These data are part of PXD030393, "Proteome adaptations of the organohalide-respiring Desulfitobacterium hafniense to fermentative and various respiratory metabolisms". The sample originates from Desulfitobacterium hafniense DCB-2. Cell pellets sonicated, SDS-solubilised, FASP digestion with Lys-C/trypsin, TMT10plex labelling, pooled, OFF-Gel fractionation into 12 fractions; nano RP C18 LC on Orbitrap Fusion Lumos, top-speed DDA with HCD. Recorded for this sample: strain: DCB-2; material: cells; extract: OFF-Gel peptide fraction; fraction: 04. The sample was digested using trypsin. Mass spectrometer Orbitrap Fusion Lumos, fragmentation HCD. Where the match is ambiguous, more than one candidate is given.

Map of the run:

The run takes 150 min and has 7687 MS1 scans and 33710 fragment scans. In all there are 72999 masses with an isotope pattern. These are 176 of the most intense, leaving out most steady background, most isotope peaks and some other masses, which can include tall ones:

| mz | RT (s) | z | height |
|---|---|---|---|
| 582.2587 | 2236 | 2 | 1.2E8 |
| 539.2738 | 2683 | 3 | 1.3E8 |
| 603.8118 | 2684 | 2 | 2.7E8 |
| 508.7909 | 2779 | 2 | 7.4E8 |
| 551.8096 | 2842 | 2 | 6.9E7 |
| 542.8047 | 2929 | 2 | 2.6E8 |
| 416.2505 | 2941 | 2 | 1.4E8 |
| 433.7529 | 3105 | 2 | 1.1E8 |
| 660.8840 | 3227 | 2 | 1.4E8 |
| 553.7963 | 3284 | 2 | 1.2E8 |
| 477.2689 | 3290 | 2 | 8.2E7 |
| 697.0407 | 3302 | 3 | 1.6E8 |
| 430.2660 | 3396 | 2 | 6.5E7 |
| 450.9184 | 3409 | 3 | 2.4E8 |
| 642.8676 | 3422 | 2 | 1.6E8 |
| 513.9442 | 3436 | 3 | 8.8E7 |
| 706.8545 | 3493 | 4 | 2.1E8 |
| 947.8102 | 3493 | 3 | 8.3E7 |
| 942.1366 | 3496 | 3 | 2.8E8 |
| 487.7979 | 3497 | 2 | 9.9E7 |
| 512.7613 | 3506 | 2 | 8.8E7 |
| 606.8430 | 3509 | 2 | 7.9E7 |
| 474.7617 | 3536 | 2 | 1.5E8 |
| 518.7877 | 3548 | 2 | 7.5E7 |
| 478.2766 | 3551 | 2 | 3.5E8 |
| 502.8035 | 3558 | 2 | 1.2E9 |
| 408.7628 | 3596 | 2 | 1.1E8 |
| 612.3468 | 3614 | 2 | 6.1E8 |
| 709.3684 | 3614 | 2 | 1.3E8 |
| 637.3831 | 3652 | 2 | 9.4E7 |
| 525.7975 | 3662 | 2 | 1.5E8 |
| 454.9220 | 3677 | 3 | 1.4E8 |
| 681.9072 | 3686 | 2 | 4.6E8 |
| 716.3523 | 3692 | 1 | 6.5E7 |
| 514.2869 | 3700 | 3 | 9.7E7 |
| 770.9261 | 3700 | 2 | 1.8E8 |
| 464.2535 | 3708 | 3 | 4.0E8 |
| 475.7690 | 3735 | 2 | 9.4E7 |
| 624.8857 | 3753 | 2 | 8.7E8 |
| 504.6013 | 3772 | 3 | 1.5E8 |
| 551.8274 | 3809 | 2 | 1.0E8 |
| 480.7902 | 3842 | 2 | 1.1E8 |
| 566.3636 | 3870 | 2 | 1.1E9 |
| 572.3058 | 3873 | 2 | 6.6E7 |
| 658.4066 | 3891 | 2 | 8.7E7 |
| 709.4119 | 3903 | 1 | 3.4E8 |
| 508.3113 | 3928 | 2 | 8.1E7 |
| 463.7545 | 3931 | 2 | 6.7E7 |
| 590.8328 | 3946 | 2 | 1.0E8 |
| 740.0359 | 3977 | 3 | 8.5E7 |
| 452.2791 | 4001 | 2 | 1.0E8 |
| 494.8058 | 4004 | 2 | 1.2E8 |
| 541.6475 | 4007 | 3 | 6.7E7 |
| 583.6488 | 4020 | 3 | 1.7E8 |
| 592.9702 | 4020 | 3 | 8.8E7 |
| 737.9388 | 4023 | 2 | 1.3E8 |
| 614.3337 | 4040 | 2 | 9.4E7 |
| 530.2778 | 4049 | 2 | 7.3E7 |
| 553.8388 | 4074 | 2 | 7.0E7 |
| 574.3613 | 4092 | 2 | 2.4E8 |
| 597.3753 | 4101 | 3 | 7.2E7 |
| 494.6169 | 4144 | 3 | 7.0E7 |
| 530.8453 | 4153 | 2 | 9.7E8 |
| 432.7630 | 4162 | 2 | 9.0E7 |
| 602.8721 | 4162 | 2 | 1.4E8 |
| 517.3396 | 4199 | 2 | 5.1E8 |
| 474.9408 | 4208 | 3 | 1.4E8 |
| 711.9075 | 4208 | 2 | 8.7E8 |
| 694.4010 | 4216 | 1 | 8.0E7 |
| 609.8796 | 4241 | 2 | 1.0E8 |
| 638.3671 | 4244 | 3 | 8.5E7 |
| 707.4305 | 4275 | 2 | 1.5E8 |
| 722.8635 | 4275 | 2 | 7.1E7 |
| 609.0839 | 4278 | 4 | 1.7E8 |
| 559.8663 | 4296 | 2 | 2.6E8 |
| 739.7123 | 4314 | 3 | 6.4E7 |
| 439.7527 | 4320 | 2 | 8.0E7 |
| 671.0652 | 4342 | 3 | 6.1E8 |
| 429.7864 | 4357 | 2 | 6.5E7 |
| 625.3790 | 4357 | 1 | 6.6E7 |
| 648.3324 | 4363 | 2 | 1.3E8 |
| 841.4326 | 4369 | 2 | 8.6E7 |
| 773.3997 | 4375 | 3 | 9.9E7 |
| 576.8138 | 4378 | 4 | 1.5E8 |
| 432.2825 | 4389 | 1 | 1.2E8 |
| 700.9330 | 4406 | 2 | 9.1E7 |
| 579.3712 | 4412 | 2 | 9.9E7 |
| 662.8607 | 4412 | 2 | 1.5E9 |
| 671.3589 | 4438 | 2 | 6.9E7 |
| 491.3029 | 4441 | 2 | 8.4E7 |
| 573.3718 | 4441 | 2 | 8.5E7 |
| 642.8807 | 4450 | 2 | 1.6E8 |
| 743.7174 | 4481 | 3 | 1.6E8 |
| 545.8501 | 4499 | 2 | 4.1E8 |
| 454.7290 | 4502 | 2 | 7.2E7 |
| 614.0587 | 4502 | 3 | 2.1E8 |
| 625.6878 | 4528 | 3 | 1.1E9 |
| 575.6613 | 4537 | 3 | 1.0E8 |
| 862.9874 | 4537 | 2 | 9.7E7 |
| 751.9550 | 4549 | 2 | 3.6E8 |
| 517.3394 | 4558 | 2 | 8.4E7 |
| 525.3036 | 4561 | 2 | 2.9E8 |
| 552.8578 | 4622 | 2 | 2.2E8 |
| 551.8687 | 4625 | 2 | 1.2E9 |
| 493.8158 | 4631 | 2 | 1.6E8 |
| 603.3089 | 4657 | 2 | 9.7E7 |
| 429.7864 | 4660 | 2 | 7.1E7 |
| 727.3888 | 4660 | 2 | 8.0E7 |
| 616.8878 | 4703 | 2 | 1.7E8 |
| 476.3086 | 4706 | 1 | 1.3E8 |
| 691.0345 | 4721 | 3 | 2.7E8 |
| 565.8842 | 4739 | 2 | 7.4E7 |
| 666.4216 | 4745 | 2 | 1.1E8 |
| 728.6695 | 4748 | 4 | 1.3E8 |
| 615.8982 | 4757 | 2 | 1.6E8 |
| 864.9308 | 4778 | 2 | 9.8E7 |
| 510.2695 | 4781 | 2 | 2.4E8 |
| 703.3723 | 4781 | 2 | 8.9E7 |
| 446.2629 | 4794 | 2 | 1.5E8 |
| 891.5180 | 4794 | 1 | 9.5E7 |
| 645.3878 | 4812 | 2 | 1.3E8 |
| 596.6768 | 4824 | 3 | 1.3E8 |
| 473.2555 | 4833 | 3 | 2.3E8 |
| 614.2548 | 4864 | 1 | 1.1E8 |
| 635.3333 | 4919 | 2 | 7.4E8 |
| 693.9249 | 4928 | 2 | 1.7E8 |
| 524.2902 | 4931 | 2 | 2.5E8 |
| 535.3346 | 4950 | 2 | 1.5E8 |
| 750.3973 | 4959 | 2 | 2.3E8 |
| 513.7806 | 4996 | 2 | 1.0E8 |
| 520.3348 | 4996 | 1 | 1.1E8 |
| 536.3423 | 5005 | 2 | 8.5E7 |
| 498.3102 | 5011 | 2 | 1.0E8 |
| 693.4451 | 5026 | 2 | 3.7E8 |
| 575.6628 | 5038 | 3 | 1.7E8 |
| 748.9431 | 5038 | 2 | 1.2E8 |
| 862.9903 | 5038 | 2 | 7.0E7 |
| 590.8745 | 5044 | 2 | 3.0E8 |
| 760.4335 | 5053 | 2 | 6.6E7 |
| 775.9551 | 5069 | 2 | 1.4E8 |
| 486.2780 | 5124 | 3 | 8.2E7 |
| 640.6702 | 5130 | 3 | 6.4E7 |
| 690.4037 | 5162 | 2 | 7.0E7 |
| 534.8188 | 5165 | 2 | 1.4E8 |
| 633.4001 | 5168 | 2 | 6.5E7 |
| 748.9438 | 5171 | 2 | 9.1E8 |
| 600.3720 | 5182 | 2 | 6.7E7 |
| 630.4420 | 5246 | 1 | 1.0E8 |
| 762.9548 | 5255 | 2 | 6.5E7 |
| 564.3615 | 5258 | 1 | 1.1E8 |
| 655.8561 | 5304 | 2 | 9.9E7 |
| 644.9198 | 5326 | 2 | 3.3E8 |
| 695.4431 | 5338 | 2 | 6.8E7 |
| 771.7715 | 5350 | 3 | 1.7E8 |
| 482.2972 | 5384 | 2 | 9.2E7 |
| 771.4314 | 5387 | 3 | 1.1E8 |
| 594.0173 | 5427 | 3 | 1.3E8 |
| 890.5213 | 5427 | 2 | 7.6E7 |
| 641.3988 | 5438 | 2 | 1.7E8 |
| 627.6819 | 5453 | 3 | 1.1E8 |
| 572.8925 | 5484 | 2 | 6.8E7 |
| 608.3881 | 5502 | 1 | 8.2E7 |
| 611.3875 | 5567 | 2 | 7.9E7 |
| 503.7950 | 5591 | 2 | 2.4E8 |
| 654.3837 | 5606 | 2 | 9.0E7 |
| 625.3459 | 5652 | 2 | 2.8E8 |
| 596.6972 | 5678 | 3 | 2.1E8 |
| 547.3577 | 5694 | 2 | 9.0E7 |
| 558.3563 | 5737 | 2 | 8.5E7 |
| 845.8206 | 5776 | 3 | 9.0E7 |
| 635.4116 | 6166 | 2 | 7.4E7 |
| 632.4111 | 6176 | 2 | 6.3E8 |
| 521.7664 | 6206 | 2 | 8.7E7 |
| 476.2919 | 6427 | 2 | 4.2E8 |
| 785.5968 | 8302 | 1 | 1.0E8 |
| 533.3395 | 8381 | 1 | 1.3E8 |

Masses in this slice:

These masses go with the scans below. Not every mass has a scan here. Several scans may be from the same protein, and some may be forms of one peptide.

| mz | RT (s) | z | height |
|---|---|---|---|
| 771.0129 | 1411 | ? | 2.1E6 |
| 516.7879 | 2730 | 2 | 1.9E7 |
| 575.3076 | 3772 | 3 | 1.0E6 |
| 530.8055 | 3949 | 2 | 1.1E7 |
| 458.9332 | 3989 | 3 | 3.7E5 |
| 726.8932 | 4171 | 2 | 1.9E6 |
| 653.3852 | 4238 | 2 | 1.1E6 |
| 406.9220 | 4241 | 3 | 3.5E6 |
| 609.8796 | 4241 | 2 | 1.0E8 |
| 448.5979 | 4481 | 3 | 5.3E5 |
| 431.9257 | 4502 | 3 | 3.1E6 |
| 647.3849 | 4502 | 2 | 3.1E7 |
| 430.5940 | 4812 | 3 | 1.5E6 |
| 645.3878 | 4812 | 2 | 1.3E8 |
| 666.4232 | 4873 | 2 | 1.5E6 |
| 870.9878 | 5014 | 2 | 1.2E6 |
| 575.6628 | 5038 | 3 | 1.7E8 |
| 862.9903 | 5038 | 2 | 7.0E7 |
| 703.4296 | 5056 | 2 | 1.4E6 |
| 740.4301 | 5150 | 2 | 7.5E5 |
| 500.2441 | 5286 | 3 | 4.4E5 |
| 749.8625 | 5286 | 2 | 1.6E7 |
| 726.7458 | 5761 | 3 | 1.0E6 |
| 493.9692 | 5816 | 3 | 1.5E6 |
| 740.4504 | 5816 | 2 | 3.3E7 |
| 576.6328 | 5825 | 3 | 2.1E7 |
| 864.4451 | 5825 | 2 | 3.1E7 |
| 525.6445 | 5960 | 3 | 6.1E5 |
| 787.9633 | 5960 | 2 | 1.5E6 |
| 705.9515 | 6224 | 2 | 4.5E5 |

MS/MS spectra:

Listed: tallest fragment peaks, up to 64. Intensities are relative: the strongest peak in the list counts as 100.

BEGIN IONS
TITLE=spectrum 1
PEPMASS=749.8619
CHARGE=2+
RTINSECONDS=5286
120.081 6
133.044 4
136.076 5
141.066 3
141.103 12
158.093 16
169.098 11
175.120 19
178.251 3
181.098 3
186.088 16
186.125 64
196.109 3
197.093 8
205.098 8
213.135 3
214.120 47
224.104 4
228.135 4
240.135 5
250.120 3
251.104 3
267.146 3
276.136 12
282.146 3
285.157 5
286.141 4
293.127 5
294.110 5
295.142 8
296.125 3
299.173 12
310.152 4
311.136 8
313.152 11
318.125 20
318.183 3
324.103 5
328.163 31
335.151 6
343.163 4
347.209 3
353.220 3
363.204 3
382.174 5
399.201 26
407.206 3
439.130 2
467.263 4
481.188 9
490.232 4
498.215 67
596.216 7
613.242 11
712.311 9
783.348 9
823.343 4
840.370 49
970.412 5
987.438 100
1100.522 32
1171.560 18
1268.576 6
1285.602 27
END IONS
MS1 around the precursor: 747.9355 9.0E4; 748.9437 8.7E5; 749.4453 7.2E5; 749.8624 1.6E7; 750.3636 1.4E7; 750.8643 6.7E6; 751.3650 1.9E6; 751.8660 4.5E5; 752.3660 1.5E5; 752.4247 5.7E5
Suggested sequence: NVNAIFGAVDYC(cam)R
Confidence in the match: 99%
Annotated peaks:
987.438,y8
498.215,y3
186.125,a2
840.370,y7
214.120,b2
1100.522,y9
328.163,b3
1285.602,y11
399.201,b4
318.125,y2-NH3
175.120,y1
1171.560,y10
186.088,int. NA
158.093,y1-NH3
299.173,int. NAI
276.136,int. FGA
613.242,y4
481.188,y3-NH3
783.348,y6
712.311,y5
311.136,b3-NH3
205.098,int. FG
197.093,b2-NH3
596.216,y4-NH3
335.151,y2
1268.576,y11-NH3
120.081,imm(F)
136.076,imm(Y)
382.174,b4-NH3
285.157,int. VNA
324.103,int. YC(cam)
970.412,y8-NH3
343.163,int. GAVD
310.152,b3-H2O
823.343,y7-NH3
228.135,int. GAV
133.044,imm(C(cam))
286.141,int. AVD
318.183,int. IFG
196.109,b2-H2O
439.130,int. DYC(cam)

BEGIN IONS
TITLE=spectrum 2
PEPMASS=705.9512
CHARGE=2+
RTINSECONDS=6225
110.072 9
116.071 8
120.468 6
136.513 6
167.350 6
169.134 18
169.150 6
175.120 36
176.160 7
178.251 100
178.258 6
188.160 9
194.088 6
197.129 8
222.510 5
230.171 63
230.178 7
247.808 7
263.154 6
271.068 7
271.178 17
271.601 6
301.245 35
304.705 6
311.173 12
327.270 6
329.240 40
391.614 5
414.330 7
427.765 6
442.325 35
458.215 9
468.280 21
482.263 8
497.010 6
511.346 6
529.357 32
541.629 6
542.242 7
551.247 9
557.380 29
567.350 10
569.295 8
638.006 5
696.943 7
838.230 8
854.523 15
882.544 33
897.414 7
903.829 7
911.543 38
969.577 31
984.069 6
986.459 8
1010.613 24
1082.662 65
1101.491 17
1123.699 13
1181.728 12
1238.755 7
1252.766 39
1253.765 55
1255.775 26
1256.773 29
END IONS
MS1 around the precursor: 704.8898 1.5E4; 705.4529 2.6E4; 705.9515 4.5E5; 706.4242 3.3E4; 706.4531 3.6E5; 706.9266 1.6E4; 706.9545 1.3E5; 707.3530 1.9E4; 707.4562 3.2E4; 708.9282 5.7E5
Suggested sequence: (tmt)-VLSPVEGVILR
Confidence in the match: 99%
Annotated peaks:
1082.662,y10
230.171,tag ion
329.240,b1
911.543,b7
175.120,y1
442.325,b2
301.245,a1
882.544,y8
529.357,b3
969.577,y9
557.380,y5
1010.613,b8
169.134,int. PV-CO
271.178,y2-NH3
854.523,b6
1123.699,b9
197.129,int. PV
482.263,int. PVEGV
414.330,a2
696.943,prec-H2O^2
511.346,b3-H2O

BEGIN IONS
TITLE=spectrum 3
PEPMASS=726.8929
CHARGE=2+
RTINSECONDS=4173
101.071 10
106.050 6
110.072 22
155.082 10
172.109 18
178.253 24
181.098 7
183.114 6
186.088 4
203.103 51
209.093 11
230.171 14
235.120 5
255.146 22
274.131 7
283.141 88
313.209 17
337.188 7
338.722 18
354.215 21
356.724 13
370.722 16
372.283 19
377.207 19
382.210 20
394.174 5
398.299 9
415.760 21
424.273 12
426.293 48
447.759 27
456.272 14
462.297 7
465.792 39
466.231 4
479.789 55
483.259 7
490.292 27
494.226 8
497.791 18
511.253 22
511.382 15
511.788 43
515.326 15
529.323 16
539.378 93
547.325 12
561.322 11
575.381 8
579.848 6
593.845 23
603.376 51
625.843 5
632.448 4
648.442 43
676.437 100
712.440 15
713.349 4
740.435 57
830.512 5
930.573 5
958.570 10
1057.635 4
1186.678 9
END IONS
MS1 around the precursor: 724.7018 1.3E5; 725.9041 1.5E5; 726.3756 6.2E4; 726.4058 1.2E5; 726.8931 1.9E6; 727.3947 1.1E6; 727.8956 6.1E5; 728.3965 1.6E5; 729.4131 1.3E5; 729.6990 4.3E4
Suggested sequence: (tmt)-M(ox)IIHPGQVEPS
Confidence in the match: 99%
Annotated peaks:
676.437,b4-CH4SO
539.378,b3-CH4SO
283.141,int. PGQ
740.435,b4
603.376,b3
203.103,y2
426.293,b2-CH4SO
511.788,b7^2
447.759,b6^2
490.292,b2
511.253,int. PGQVE
110.072,imm(H)
382.210,int. PGQV
377.207,b1
712.440,a4
230.171,tag ion
561.322,b8^2
101.071,imm(Q)
958.570,b7-CH4SO
1186.678,b9-CH4SO
575.381,a3
462.297,a2
106.050,y1
830.512,b6-CH4SO
625.843,b9^2
713.349,y7
1057.635,b8-CH4SO

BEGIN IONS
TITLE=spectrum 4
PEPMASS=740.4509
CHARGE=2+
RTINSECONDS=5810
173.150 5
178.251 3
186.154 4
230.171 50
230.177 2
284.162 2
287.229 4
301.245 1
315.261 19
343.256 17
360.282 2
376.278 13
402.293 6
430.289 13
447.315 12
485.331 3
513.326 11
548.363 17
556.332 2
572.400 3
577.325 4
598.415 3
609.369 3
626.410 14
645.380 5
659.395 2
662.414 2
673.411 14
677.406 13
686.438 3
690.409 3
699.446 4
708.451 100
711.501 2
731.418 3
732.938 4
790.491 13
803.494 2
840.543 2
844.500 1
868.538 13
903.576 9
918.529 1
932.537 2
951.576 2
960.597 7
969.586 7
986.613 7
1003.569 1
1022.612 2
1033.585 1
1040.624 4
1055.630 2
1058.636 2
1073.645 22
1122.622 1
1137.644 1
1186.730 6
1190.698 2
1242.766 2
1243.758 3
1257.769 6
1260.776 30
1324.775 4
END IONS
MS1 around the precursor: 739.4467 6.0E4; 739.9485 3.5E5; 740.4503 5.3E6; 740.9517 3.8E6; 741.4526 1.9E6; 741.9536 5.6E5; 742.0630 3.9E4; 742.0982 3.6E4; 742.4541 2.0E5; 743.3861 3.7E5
Suggested sequence: (tmt)-ISM(ox)LLETAK(tmt)
Confidence in the match: 99%
Annotated peaks:
708.451,prec-CH4SO^2
230.171,tag ion
1073.645,y8-CH4SO
315.261,a1
343.256,b1
548.363,y3
626.410,b4-CH4SO
376.278,y1
868.538,b6-CH4SO
430.289,b2
677.406,y4
790.491,y5
447.315,y2
513.326,b3-CH4SO
903.576,y6
986.613,y7-CH4SO
969.586,b7-CH4SO
402.293,a2
577.325,b3
1040.624,b8-CH4SO
690.409,b4
659.395,y4-H2O
932.537,b6
803.494,b5
662.414,a4
1033.585,b7
1137.644,y8

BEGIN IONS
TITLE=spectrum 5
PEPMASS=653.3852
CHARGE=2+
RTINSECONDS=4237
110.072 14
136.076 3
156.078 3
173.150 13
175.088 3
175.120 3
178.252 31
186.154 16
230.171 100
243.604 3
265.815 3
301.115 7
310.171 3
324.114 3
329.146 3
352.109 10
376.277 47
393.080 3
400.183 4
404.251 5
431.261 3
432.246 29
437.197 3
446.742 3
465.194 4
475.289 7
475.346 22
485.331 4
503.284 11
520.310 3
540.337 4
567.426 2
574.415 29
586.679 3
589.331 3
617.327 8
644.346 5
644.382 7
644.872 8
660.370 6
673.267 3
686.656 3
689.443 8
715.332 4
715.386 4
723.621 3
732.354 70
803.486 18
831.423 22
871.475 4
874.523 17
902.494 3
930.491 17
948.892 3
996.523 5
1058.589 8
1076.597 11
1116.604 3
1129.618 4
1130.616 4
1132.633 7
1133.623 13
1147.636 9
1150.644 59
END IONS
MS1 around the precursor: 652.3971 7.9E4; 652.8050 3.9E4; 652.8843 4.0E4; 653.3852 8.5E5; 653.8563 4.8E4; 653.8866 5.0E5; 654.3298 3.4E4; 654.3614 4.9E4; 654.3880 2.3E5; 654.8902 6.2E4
Suggested sequence: (tmt)-W(ox)ANDVVK(tmt)
Confidence in the match: 90%
Annotated peaks:
230.171,tag ion
732.354,b4
376.277,y1
432.246,b1
574.415,y3
475.346,y2
831.423,b5
803.486,y5
930.491,b6
874.523,y6
503.284,b2
689.443,y4
644.872,prec-NH3^2
617.327,b3
301.115,int. AND
644.382,prec-H2O^2
475.289,a2
404.251,a1
715.332,b4-NH3
400.183,int. ANDV
329.146,int. NDV
902.494,a6
589.331,a3

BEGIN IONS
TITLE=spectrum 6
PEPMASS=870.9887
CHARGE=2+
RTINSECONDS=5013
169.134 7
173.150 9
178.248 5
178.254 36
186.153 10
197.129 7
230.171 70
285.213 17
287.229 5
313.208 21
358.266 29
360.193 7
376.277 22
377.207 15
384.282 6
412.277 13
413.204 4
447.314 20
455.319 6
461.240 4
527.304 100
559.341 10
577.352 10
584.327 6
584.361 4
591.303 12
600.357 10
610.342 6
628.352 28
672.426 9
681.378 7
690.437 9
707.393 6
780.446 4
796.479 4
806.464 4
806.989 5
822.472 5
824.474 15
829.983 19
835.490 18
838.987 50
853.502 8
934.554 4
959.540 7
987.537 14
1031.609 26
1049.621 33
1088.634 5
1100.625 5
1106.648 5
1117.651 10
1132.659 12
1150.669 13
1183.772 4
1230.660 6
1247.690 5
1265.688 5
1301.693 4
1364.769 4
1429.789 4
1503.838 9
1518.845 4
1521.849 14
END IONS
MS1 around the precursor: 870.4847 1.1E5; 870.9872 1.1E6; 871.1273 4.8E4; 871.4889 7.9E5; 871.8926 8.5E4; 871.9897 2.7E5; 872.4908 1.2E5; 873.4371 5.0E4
Suggested sequence: no confident match

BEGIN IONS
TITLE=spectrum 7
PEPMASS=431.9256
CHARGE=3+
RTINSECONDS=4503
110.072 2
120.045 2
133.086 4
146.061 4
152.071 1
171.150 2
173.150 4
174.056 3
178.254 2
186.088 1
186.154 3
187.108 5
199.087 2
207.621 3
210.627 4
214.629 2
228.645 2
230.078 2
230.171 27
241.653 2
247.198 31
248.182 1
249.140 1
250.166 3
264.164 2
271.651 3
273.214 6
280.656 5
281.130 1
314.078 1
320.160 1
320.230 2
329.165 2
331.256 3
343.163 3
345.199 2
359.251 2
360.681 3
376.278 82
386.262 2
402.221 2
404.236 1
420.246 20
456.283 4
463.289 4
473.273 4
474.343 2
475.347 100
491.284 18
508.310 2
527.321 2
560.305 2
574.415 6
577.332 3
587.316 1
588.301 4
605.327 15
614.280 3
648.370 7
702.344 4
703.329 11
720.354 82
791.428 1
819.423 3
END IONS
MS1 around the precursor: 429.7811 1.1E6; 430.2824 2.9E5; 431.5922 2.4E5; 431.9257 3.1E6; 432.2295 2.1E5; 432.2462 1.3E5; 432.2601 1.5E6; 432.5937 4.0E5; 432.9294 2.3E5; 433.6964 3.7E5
Relative to scan 5, this peptide measures about 12.00 Da lighter. Recurring here: scan 5's y1, y2 and y3. Shifted by that mass: scan 5's b1 to 420.246, b2 to 491.284, b3 to 605.327, b4 to 720.354, b5 to 819.423.
Suggested sequence: (tmt)-W(kyn)ANDVVK(tmt)
Confidence in the match: 90%
Annotated peaks:
475.347,y2
720.354,b4
376.278,y1
230.171,tag ion
420.246,b1
491.284,b2
605.327,b3
703.329,b4-NH3
574.415,y3
702.344,b4-H2O
588.301,b3-NH3
463.289,a2
473.273,b2-H2O
577.332,a3
819.423,b5
359.251,y1-NH3
230.078,int. ND
791.428,a5
587.316,b3-H2O
186.088,int. AN

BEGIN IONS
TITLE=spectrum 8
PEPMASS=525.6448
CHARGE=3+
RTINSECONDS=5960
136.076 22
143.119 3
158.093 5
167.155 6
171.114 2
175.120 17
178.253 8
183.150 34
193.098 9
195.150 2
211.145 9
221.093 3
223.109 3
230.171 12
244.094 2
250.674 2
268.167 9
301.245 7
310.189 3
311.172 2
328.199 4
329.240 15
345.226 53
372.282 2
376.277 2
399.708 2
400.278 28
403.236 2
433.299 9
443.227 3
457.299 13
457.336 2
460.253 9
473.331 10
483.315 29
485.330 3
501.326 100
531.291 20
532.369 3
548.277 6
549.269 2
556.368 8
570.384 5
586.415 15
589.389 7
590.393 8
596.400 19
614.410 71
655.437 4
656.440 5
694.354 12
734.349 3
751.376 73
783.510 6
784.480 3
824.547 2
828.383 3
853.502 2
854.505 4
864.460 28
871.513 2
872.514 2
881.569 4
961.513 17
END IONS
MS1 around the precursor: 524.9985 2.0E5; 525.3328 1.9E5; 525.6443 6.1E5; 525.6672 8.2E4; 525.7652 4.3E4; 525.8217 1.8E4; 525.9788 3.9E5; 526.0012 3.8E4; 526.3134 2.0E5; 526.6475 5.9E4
Suggested sequence: (tmt)-VATIPLGYADGLR
Confidence in the match: 99%
Annotated peaks:
501.326,b3
751.376,y7
614.410,b4
345.226,y3
183.150,int. IP-CO
483.315,b3-H2O
400.278,b2
864.460,y8
136.076,imm(Y)
531.291,y5
596.400,b4-H2O
961.513,y9
175.120,y1
329.240,b1
586.415,a4
230.171,tag ion
694.354,y6
473.331,a3
460.253,y4
211.145,int. IP
193.098,int. GY-CO
268.167,int. PLG
301.245,a1
158.093,y1-NH3
881.569,b7
328.199,y3-NH3
221.093,int. GY
143.119,int. LG-CO
443.227,y4-NH3
734.349,y7-NH3
244.094,int. ADG
171.114,int. LG
824.547,b6
372.282,a2

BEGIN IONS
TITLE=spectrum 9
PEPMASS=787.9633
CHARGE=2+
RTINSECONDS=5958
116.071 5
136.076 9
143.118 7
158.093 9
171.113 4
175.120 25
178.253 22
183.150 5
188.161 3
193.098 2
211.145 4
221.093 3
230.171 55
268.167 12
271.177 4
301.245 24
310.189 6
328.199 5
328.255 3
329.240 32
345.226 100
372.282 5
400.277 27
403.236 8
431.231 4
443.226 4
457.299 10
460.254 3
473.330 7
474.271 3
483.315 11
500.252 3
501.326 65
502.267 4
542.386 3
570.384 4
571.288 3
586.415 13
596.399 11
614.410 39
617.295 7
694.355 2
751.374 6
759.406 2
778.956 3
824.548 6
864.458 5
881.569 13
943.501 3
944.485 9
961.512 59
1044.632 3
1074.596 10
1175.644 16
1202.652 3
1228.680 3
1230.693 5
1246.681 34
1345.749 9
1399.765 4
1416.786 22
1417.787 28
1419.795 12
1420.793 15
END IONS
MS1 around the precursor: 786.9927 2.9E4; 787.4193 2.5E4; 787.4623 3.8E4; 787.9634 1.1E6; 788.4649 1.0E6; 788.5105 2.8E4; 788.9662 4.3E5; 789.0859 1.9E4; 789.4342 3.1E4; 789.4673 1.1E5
Same neutral mass as scan 8, at another charge and at about the same time. Recurring here: scan 8's b7, y1, y3, y4, y6, y7, y8 and y9.
Suggested sequence: (tmt)-VATIPLGYADGLR
Confidence in the match: 99%
Annotated peaks:
345.226,y3
501.326,b3
961.512,y9
230.171,tag ion
614.410,b4
1246.681,y12
329.240,b1
400.277,b2
175.120,y1
301.245,a1
1175.644,y11
881.569,b7
586.415,a4
268.167,int. PLG
483.315,b3-H2O
596.399,b4-H2O
1074.596,y10
136.076,imm(Y)
944.485,y9-NH3
158.093,y1-NH3
473.330,a3
617.295,int. PLGYAD
143.118,int. LG-CO
751.374,y7
824.548,b6
328.199,y3-NH3
372.282,a2
1230.693,b10
183.150,int. IP-CO
864.458,y8
211.145,int. IP
502.267,int. PLGYA
171.113,int. LG
431.231,int. PLGY
271.177,y2-NH3
443.226,y4-NH3
460.254,y4
221.093,int. GY
943.501,y9-H2O
778.956,prec-H2O^2
1228.680,y12-H2O
1044.632,b8
193.098,int. GY-CO
694.355,y6

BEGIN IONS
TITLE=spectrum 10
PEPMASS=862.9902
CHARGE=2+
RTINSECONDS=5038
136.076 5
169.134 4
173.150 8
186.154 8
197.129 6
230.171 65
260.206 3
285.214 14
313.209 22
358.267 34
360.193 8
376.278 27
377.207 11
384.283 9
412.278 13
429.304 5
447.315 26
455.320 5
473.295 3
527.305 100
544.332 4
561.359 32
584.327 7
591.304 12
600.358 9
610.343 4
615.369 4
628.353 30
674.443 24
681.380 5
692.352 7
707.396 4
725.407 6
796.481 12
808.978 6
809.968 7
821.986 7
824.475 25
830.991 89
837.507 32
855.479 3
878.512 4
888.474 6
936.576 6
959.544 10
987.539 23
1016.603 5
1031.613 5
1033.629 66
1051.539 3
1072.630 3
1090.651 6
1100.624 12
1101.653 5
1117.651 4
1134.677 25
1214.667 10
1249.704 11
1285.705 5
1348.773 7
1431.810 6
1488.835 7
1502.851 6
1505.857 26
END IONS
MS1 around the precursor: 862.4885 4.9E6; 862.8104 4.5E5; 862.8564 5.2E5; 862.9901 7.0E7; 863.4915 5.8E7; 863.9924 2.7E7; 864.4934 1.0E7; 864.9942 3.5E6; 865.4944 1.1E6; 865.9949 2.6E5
Suggested sequence: (tmt)-M(ox)VDTPVYLNAK(tmt)
Confidence in the match: 99%
Annotated peaks:
527.305,b3-CH4SO
830.991,prec-CH4SO^2
1033.629,y7
230.171,tag ion
358.267,y1-H2O
837.507,y5
561.359,y3
628.353,b4-CH4SO
376.278,y1
447.315,y2
1134.677,y8
824.475,b6-CH4SO
674.443,y4
987.539,b7-CH4SO
412.278,b2-CH4SO
591.304,b3
1100.624,b8-CH4SO
377.207,b1
1249.704,y9
1214.667,b9-CH4SO
360.193,int. PVY
1348.773,y10
692.352,b4
936.576,y6
888.474,b6
725.407,b5-CH4SO
1285.705,b10-CH4SO
429.304,y2-H2O
136.076,imm(Y)
1016.603,y7-NH3
1117.651,y8-NH3
544.332,y3-NH3
1051.539,b7

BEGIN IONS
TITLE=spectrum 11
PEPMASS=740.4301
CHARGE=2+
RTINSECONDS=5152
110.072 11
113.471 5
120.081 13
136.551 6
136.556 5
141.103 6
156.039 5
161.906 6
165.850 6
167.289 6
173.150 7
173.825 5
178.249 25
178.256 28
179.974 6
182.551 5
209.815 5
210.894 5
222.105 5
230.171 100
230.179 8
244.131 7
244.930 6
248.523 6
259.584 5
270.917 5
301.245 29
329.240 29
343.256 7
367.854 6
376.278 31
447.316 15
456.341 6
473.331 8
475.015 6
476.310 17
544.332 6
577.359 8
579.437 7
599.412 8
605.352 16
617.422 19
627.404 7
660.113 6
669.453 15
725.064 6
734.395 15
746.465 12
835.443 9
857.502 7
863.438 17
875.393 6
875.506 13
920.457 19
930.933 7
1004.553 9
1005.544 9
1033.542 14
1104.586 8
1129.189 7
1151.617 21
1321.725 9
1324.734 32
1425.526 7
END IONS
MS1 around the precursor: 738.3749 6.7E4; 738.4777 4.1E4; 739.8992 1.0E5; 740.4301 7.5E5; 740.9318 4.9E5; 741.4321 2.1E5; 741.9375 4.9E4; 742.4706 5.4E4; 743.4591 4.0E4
Suggested sequence: (tmt)-VFEEEGLAK(tmt)
Confidence in the match: 99%
Annotated peaks:
230.171,tag ion
376.278,y1
301.245,a1
329.240,b1
1151.617,y8
920.457,b6
617.422,y4
863.438,b5
476.310,b2
605.352,b3
734.395,b4
447.316,y2
1033.542,b7
875.506,y6
120.081,imm(F)
746.465,y5
1004.553,y7
835.443,a5
1005.544,a7
577.359,a3
1104.586,b8
599.412,y4-H2O
857.502,y6-H2O

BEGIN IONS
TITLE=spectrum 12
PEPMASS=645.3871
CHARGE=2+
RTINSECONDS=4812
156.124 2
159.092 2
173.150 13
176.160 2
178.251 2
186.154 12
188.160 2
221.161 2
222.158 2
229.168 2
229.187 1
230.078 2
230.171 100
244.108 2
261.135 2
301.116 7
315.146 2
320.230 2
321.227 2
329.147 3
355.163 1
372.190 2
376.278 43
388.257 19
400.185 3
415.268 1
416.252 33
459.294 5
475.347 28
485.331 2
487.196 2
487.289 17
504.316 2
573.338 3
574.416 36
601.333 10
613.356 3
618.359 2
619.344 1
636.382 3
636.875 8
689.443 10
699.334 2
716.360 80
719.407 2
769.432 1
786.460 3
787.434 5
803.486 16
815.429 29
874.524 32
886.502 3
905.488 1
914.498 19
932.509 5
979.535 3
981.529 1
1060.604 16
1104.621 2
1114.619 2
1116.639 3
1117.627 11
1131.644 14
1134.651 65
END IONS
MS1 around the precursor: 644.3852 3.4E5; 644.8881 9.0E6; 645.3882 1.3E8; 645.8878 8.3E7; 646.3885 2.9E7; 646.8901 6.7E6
Against scan 7, the neutral mass is about 4.00 Da lighter. Shared peaks include scan 7's y1, y2 and y3. Shifted by that mass: that scan's b1 to 416.252, b2 to 487.289, b3 to 601.333, b4 to 716.360, b5 to 815.429.
Suggested sequence: (tmt)-WANDVVK(tmt)
Confidence in the match: 99%
Annotated peaks:
230.171,tag ion
716.360,b4
376.278,y1
574.416,y3
416.252,b1
874.524,y6
815.429,b5
475.347,y2
388.257,a1
914.498,b6
487.289,b2
803.486,y5
689.443,y4
601.333,b3
636.875,prec-NH3^2
301.116,int. AND
787.434,a5
459.294,a2
400.185,int. ANDV
886.502,a6
329.147,int. NDV
636.382,prec-H2O^2
786.460,y5-NH3
573.338,a3
699.334,b4-NH3
230.078,int. ND
159.092,imm(W)

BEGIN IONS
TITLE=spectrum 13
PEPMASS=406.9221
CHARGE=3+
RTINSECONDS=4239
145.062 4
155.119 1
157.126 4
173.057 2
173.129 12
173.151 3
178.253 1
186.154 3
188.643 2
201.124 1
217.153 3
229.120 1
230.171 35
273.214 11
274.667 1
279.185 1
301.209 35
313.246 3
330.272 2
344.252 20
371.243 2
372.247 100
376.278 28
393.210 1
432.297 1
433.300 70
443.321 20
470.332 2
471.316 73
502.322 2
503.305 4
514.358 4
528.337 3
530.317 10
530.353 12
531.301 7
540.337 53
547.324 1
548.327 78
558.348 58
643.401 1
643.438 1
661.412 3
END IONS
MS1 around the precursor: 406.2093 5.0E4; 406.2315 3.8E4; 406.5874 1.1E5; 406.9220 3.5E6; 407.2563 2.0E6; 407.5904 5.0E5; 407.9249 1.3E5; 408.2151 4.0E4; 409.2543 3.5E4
Suggested sequence: (tmt)-AAVSLN(deam)GK(tmt)
Confidence in the match: 99%
Annotated peaks:
372.247,b2
548.327,y3
471.316,b3
433.300,y2
558.348,b4
540.337,b4-H2O
301.209,b1
230.171,tag ion
376.278,y1
344.252,a2
443.321,a3
173.129,int. SL-CO
530.353,a4
273.214,a1
530.317,y3-H2O
531.301,y3-NH3
145.062,int. N(deam)G-CO
661.412,y4
217.153,y2^2
188.643,y1^2
173.057,int. N(deam)G
201.124,int. SL
643.401,y4-H2O
229.120,int. LN(deam)
274.667,y3^2

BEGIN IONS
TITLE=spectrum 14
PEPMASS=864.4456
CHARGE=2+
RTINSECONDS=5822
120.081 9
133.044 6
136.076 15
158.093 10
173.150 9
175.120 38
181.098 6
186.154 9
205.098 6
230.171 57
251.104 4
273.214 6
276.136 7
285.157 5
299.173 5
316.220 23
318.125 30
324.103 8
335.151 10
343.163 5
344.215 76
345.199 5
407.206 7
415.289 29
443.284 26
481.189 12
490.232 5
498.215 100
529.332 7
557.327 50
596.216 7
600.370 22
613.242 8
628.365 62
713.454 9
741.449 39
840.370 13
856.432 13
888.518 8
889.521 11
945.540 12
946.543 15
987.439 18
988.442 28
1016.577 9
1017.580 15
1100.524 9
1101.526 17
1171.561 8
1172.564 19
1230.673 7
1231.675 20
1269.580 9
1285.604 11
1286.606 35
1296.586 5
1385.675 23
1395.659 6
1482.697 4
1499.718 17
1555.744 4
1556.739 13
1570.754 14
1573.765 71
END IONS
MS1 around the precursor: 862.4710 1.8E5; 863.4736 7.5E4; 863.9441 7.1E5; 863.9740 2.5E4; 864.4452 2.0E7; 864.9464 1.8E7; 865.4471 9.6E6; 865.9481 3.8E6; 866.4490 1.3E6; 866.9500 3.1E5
Relative to scan 1, the neutral mass is about 229.17 Da heavier. Shared peaks include that scan's y2, y3, y4, y7, y8, y9, y10 and y11. Moved by the same mass: scan 1's b2 to 443.284, b3 to 557.327, b4 to 628.365.
Suggested sequence: (tmt)-NVNAIFGAVDYC(cam)R
Confidence in the match: 99%
Annotated peaks:
498.215,y3
344.215,b1
628.365,b4
230.171,tag ion
557.327,b3
741.449,b5
175.120,y1
318.125,y2-NH3
415.289,a2
443.284,b2
316.220,a1
600.370,a4
987.439,y8
136.076,imm(Y)
840.370,y7
481.189,y3-NH3
945.540,b7
1285.604,y11
158.093,y1-NH3
335.151,y2
713.454,a5
1016.577,b8
1100.524,y9
120.081,imm(F)
888.518,b6
324.103,int. YC(cam)
613.242,y4
1171.561,y10
596.216,y4-NH3
276.136,int. FGA
1230.673,b10
529.332,a3
133.044,imm(C(cam))
205.098,int. FG
299.173,int. NAI
285.157,int. VNA
343.163,int. GAVD

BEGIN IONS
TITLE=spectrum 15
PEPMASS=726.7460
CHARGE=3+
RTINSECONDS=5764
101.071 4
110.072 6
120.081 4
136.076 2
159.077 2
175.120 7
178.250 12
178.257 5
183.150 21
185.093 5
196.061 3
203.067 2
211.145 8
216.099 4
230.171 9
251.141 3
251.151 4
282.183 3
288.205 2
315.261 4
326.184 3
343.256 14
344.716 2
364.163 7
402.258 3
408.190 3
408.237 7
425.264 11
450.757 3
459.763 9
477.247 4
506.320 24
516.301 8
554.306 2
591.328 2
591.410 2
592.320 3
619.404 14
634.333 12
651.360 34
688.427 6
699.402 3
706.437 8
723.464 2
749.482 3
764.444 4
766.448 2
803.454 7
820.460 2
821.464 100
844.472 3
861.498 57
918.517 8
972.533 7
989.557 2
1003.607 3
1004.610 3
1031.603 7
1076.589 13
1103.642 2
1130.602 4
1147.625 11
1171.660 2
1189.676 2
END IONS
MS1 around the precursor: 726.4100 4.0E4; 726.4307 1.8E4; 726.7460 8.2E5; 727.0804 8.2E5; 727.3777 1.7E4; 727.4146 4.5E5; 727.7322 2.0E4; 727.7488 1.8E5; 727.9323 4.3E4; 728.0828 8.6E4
Suggested sequence: (tmt)-LYISDPIASQPIPEHLR
Confidence in the match: 99%
Annotated peaks:
821.464,b5
861.498,y7
651.360,y5
506.320,b2
183.150,int. PI-CO
619.404,b3
343.256,b1
1076.589,y9
634.333,y5-NH3
425.264,y3
1147.625,y10
230.171,tag ion
706.437,b4
918.517,b6
211.145,int. PI
803.454,b5-H2O
364.163,int. PEH
1031.603,b7
408.237,y3-NH3
972.533,y8-NH3
175.120,y1
110.072,imm(H)
688.427,b4-H2O
251.151,int. HL
477.247,int. IPEH
101.071,imm(Q)
764.444,y6
216.099,int. SQ
315.261,a1
1130.602,y10-NH3
326.184,y5^2
1004.610,a7+i
844.472,y7-NH3
282.183,int. PIA
1003.607,a7
591.410,a3
136.076,imm(Y)
1189.676,b9
288.205,y2
1171.660,b9-H2O
554.306,y4
159.077,int. AS
203.067,int. SD
989.557,y8

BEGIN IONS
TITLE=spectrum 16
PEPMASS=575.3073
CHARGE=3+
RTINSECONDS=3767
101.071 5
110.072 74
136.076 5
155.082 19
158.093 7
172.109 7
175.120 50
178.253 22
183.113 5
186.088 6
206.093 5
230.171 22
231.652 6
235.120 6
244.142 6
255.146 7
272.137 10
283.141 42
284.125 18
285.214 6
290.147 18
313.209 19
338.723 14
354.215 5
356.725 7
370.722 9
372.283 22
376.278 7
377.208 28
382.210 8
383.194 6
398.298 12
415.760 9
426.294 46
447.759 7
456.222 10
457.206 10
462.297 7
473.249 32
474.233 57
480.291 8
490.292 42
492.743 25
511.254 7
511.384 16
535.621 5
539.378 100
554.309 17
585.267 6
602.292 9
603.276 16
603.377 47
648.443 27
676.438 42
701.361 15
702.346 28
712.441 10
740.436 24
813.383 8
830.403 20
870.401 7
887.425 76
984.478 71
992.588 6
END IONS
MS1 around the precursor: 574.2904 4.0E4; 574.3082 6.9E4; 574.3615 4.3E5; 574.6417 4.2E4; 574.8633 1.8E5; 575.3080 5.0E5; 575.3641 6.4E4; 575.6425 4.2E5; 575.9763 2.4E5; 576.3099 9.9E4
Against scan 3, this peptide measures about 271.13 Da heavier. The peaks in common include that scan's b1, b2, b3, b4 and b6^2. Shifted by that mass: scan 3's y2 to 474.233 (y4 here), y7 to 984.478 (y9 here).
Suggested sequence: (tmt)-M(ox)IIHPGQVEPSN(deam)R
Confidence in the match: 98%
Annotated peaks:
539.378,b3-CH4SO
887.425,y8
110.072,imm(H)
984.478,y9
474.233,y4
175.120,y1
603.377,b3
426.294,b2-CH4SO
490.292,b2
283.141,int. PGQ
676.438,b4-CH4SO
377.208,b1
702.346,y6
492.743,y9^2
740.436,b4
230.171,tag ion
830.403,y7
155.082,int. PG
290.147,y2
603.276,y5
457.206,y4-NH3
712.441,a4
456.222,y4-H2O
272.137,y2-H2O
370.722,b4^2
813.383,y7-NH3
382.210,int. PGQV
462.297,a2
158.093,y1-NH3
511.254,int. PGQVE
447.759,b6^2
870.401,y8-NH3
186.088,int. GQ
585.267,y5-H2O
235.120,int. HP
101.071,imm(Q)

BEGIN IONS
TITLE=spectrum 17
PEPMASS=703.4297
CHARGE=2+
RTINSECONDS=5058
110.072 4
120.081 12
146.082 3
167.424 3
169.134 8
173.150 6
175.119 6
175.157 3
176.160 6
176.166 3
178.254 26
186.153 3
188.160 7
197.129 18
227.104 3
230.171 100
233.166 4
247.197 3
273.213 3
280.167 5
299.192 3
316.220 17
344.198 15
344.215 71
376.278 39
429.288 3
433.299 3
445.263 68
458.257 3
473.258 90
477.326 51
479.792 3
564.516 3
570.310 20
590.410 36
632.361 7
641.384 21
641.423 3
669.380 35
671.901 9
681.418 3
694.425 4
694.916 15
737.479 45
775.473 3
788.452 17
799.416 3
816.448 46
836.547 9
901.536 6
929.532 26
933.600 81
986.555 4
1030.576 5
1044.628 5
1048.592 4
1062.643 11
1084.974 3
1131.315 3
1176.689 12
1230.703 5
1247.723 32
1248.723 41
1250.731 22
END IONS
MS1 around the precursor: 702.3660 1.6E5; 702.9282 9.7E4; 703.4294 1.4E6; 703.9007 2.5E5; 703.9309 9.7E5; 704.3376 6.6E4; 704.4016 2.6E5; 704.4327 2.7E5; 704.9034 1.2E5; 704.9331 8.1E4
Suggested sequence: (tmt)-NEPVFITK(tmt)
Confidence in the match: 99%
Annotated peaks:
230.171,tag ion
473.258,b2
933.600,y6
344.215,b1
445.263,a2
477.326,y2
816.448,b5
737.479,y4
376.278,y1
590.410,y3
669.380,b4
929.532,b6
641.384,a4
570.310,b3
197.129,int. PV
316.220,a1
788.452,a5
344.198,int. PVF
694.916,prec-NH3^2
120.081,imm(F)
1062.643,y7
836.547,y5
169.134,int. PV-CO
901.536,a6
1044.628,y7-H2O
1030.576,b7
694.425,prec-H2O^2
799.416,b5-NH3
227.104,int. EP

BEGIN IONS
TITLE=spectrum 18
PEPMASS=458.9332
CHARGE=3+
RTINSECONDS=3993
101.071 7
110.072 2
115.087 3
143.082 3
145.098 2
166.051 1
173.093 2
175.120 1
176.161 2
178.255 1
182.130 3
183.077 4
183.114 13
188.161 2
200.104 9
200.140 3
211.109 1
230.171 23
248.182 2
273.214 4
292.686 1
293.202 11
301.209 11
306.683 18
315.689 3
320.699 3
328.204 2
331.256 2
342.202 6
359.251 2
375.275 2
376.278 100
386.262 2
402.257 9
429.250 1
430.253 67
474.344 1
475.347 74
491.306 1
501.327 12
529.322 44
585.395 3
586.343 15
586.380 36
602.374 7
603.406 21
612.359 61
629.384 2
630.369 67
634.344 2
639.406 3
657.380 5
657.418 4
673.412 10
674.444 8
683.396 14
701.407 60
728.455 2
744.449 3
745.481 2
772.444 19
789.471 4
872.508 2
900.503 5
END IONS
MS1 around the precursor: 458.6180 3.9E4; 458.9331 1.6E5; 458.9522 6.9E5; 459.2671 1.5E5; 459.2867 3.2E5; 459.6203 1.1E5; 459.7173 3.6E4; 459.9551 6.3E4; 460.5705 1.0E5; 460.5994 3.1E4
Suggested sequence: (tmt)-EFQIHDK(tmt)
Confidence in the match: 80%
Annotated peaks:
376.278,y1
230.171,tag ion
101.071,imm(Q)
359.251,y1-NH3
634.344,b3
110.072,imm(H)
491.306,y2
Likely also present: (tmt)-AEVTAAQVK(tmt), 3+, precursor 458.95. Ions: b2 430.253, y2 475.347, b3 529.322, y3 603.406, b4 630.369, y4 674.444, b5 701.407, y5 745.481, b6 772.444, b7 900.503

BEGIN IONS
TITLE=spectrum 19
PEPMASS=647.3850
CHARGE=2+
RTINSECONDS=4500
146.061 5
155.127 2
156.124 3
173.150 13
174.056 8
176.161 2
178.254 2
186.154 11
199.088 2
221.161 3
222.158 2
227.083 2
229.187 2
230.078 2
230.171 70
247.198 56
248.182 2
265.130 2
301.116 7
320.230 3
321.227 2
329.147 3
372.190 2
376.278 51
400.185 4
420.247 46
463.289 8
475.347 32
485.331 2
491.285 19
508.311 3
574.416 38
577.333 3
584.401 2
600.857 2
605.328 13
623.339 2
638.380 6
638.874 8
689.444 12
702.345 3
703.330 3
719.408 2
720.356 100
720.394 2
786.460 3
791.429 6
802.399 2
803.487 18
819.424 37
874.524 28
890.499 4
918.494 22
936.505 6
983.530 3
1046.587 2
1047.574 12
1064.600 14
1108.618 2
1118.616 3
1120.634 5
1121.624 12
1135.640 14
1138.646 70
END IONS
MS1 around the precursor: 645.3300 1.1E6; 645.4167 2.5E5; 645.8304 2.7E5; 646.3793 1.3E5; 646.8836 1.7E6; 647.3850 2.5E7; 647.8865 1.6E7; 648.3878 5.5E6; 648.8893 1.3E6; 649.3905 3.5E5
Same neutral mass as scan 7, at another charge and at about the same time. The peaks in common include scan 7's b1, b2, b3, b4, b5, y1, y2 and y3.
Suggested sequence: (tmt)-W(kyn)ANDVVK(tmt)
Confidence in the match: 90%
Annotated peaks:
720.356,b4
230.171,tag ion
376.278,y1
420.247,b1
574.416,y3
819.424,b5
475.347,y2
874.524,y6
918.494,b6
491.285,b2
803.487,y5
605.328,b3
689.444,y4
638.874,prec-NH3^2
463.289,a2
301.116,int. AND
791.429,a5
638.380,prec-H2O^2
400.185,int. ANDV
890.499,a6
786.460,y5-NH3
577.333,a3
329.147,int. NDV
702.345,b4-H2O
703.330,b4-NH3
230.078,int. ND
802.399,b5-NH3

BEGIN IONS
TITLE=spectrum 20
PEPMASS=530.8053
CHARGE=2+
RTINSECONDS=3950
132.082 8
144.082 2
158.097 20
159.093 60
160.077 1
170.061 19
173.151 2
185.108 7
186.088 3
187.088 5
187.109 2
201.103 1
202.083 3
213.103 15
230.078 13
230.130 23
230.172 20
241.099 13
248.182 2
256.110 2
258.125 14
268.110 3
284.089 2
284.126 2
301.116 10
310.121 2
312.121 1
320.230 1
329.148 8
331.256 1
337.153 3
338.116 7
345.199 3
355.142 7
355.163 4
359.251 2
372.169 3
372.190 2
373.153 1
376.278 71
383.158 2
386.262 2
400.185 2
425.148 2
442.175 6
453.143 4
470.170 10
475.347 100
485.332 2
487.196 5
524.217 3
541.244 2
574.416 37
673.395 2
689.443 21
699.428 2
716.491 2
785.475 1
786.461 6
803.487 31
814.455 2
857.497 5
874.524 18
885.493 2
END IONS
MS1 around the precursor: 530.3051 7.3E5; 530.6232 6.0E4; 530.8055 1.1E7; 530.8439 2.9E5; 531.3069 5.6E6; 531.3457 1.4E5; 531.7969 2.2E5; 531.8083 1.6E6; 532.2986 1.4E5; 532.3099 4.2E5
Against scan 12, the neutral mass is about 229.16 Da lighter. Recurring here: scan 12's y1, y2, y3, y4, y5 and y6. Shifted by that mass: that scan's b2 to 258.125, b3 to 372.169, b4 to 487.196.
Suggested sequence: WANDVVK(tmt)
Confidence in the match: 99%
Annotated peaks:
475.347,y2
376.278,y1
159.093,imm(W)
574.416,y3
803.487,y5
230.130,a2
689.443,y4
230.172,tag ion
874.524,y6
258.125,b2
230.078,int. ND
301.116,int. AND
470.170,b4-NH3
329.148,int. NDV
355.142,b3-NH3
786.461,y5-NH3
487.196,b4
857.497,y6-NH3
202.083,int. ND-CO
372.169,b3
186.088,int. AN
400.185,int. ANDV
359.251,y1-NH3
785.475,y5-H2O

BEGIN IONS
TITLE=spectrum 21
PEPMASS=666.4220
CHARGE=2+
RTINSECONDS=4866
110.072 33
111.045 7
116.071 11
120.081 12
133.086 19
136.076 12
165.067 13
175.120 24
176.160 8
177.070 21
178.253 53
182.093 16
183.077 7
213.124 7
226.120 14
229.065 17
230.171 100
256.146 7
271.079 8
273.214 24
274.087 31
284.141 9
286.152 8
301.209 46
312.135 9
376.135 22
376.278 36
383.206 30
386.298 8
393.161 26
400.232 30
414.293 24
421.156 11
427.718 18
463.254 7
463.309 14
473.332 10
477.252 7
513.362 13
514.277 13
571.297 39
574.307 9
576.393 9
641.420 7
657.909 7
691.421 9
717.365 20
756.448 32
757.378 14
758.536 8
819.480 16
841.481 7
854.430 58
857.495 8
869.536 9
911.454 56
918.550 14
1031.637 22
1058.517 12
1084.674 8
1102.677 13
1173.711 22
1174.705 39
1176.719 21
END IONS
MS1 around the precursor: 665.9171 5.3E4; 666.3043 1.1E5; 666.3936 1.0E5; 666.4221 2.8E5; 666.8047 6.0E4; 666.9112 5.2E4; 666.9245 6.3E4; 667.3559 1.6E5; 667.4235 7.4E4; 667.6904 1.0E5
Suggested sequence: (tmt)-ALVQDISK(tmt)
Confidence in the match: 99%
Annotated peaks:
230.171,tag ion
301.209,b1
376.278,y1
756.448,b5
273.214,a1
414.293,b2
1031.637,y7
819.480,y5
918.550,y6
463.309,y2
513.362,b3
576.393,y3
869.536,b6
691.421,y4
386.298,a2
641.420,b4
657.909,prec-NH3^2

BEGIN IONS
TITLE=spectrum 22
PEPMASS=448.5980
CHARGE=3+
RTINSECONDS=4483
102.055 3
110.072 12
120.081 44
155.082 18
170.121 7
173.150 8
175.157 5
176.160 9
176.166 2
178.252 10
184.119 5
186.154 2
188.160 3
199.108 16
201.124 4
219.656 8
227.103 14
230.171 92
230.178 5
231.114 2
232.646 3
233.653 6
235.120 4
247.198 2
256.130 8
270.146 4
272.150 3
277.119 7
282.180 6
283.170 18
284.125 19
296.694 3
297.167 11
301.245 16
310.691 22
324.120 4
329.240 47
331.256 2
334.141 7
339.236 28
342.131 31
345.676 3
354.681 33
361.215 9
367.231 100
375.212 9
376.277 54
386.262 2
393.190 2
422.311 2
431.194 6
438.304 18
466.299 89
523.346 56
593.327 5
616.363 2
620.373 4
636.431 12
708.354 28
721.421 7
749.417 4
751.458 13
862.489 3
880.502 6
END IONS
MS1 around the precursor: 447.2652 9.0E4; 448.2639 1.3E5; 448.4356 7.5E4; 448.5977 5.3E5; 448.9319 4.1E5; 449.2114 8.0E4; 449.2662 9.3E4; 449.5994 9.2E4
Suggested sequence: (tmt)-HPEDLFK(tmt)
Confidence in the match: 99%
Annotated peaks:
367.231,b1
230.171,tag ion
523.346,y2
376.277,y1
120.081,imm(F)
354.681,b4^2
342.131,int. PED
339.236,a1
708.354,b4
199.108,int. PE-CO
227.103,int. PE
751.458,y4
636.431,y3
110.072,imm(H)
297.167,b3^2
880.502,y5
593.327,b3
184.119,b1^2
324.120,int. PED-H2O
862.489,y5-H2O
232.646,b2^2
345.676,b4-H2O^2
102.055,imm(E)

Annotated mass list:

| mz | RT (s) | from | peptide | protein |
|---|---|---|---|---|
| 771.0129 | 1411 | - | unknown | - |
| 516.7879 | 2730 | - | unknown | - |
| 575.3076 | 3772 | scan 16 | (tmt)-M(ox)IIHPGQVEPSN(deam)R | Citryl-CoA lyase (B8G048) |
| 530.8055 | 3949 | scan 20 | WANDVVK(tmt) | Citryl-CoA lyase (B8G048) |
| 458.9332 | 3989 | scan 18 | (tmt)-EFQIHDK(tmt) (uncertain) | addA, if the peptide is right |
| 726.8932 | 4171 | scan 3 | (tmt)-M(ox)IIHPGQVEPS | Citryl-CoA lyase (B8G048) |
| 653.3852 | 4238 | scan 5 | (tmt)-W(ox)ANDVVK(tmt) | Citryl-CoA lyase (B8G048) |
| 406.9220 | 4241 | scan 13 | (tmt)-AAVSLN(deam)GK(tmt) | Citryl-CoA lyase (B8G048) |
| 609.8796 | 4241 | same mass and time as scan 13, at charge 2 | (tmt)-AAVSLN(deam)GK(tmt) | Citryl-CoA lyase (B8G048) |
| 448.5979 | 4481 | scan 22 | (tmt)-HPEDLFK(tmt) | addA |
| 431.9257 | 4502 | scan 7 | (tmt)-W(kyn)ANDVVK(tmt) | Citryl-CoA lyase (B8G048) |
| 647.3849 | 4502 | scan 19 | (tmt)-W(kyn)ANDVVK(tmt) | Citryl-CoA lyase (B8G048) |
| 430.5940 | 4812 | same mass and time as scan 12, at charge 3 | (tmt)-WANDVVK(tmt) | Citryl-CoA lyase (B8G048) |
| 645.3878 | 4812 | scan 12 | (tmt)-WANDVVK(tmt) | Citryl-CoA lyase (B8G048) |
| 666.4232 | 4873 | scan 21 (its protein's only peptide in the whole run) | (tmt)-ALVQDISK(tmt) | Homoserine dehydrogenase (B8G2C4) (rests on one peptide) |
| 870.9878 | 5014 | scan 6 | unknown | - |
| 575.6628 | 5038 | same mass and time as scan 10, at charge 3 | (tmt)-M(ox)VDTPVYLNAK(tmt) | Citryl-CoA lyase (B8G048) |
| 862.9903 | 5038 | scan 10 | (tmt)-M(ox)VDTPVYLNAK(tmt) | Citryl-CoA lyase (B8G048) |
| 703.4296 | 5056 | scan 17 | (tmt)-NEPVFITK(tmt) | Prevent-host-death family protein (B8FWJ4) |
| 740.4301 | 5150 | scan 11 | (tmt)-VFEEEGLAK(tmt) | Citryl-CoA lyase (B8G048) |
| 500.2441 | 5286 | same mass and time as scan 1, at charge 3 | NVNAIFGAVDYC(cam)R | Citryl-CoA lyase (B8G048) |
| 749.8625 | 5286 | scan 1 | NVNAIFGAVDYC(cam)R | Citryl-CoA lyase (B8G048) |
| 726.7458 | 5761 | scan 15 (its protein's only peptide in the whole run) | (tmt)-LYISDPIASQPIPEHLR | Methyltransferase type 11 (B8FR39) (rests on one peptide) |
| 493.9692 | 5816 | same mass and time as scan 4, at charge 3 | (tmt)-ISM(ox)LLETAK(tmt) | Citryl-CoA lyase (B8G048) |
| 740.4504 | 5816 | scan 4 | (tmt)-ISM(ox)LLETAK(tmt) | Citryl-CoA lyase (B8G048) |
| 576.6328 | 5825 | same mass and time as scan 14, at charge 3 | (tmt)-NVNAIFGAVDYC(cam)R | Citryl-CoA lyase (B8G048) |
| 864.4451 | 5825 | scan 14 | (tmt)-NVNAIFGAVDYC(cam)R | Citryl-CoA lyase (B8G048) |
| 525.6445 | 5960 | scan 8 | (tmt)-VATIPLGYADGLR | Alanine racemase (B8G280) |
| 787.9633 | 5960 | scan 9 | (tmt)-VATIPLGYADGLR | Alanine racemase (B8G280) |
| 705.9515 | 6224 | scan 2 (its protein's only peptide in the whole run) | (tmt)-VLSPVEGVILR | Cell shape-determining protein MreC (B8FVF3) (rests on one peptide) |

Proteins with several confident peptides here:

- Scans 1, 3, 4, 5, 7, 10, 11, 12, 13, 14, 16, 19 and 20: 8 peptides of Citryl-CoA lyase (Dhaf_3086, B8G048). These scans cover residues 124-132, 147-159, 220-232, 243-258 and 261-279 of its 295 residues.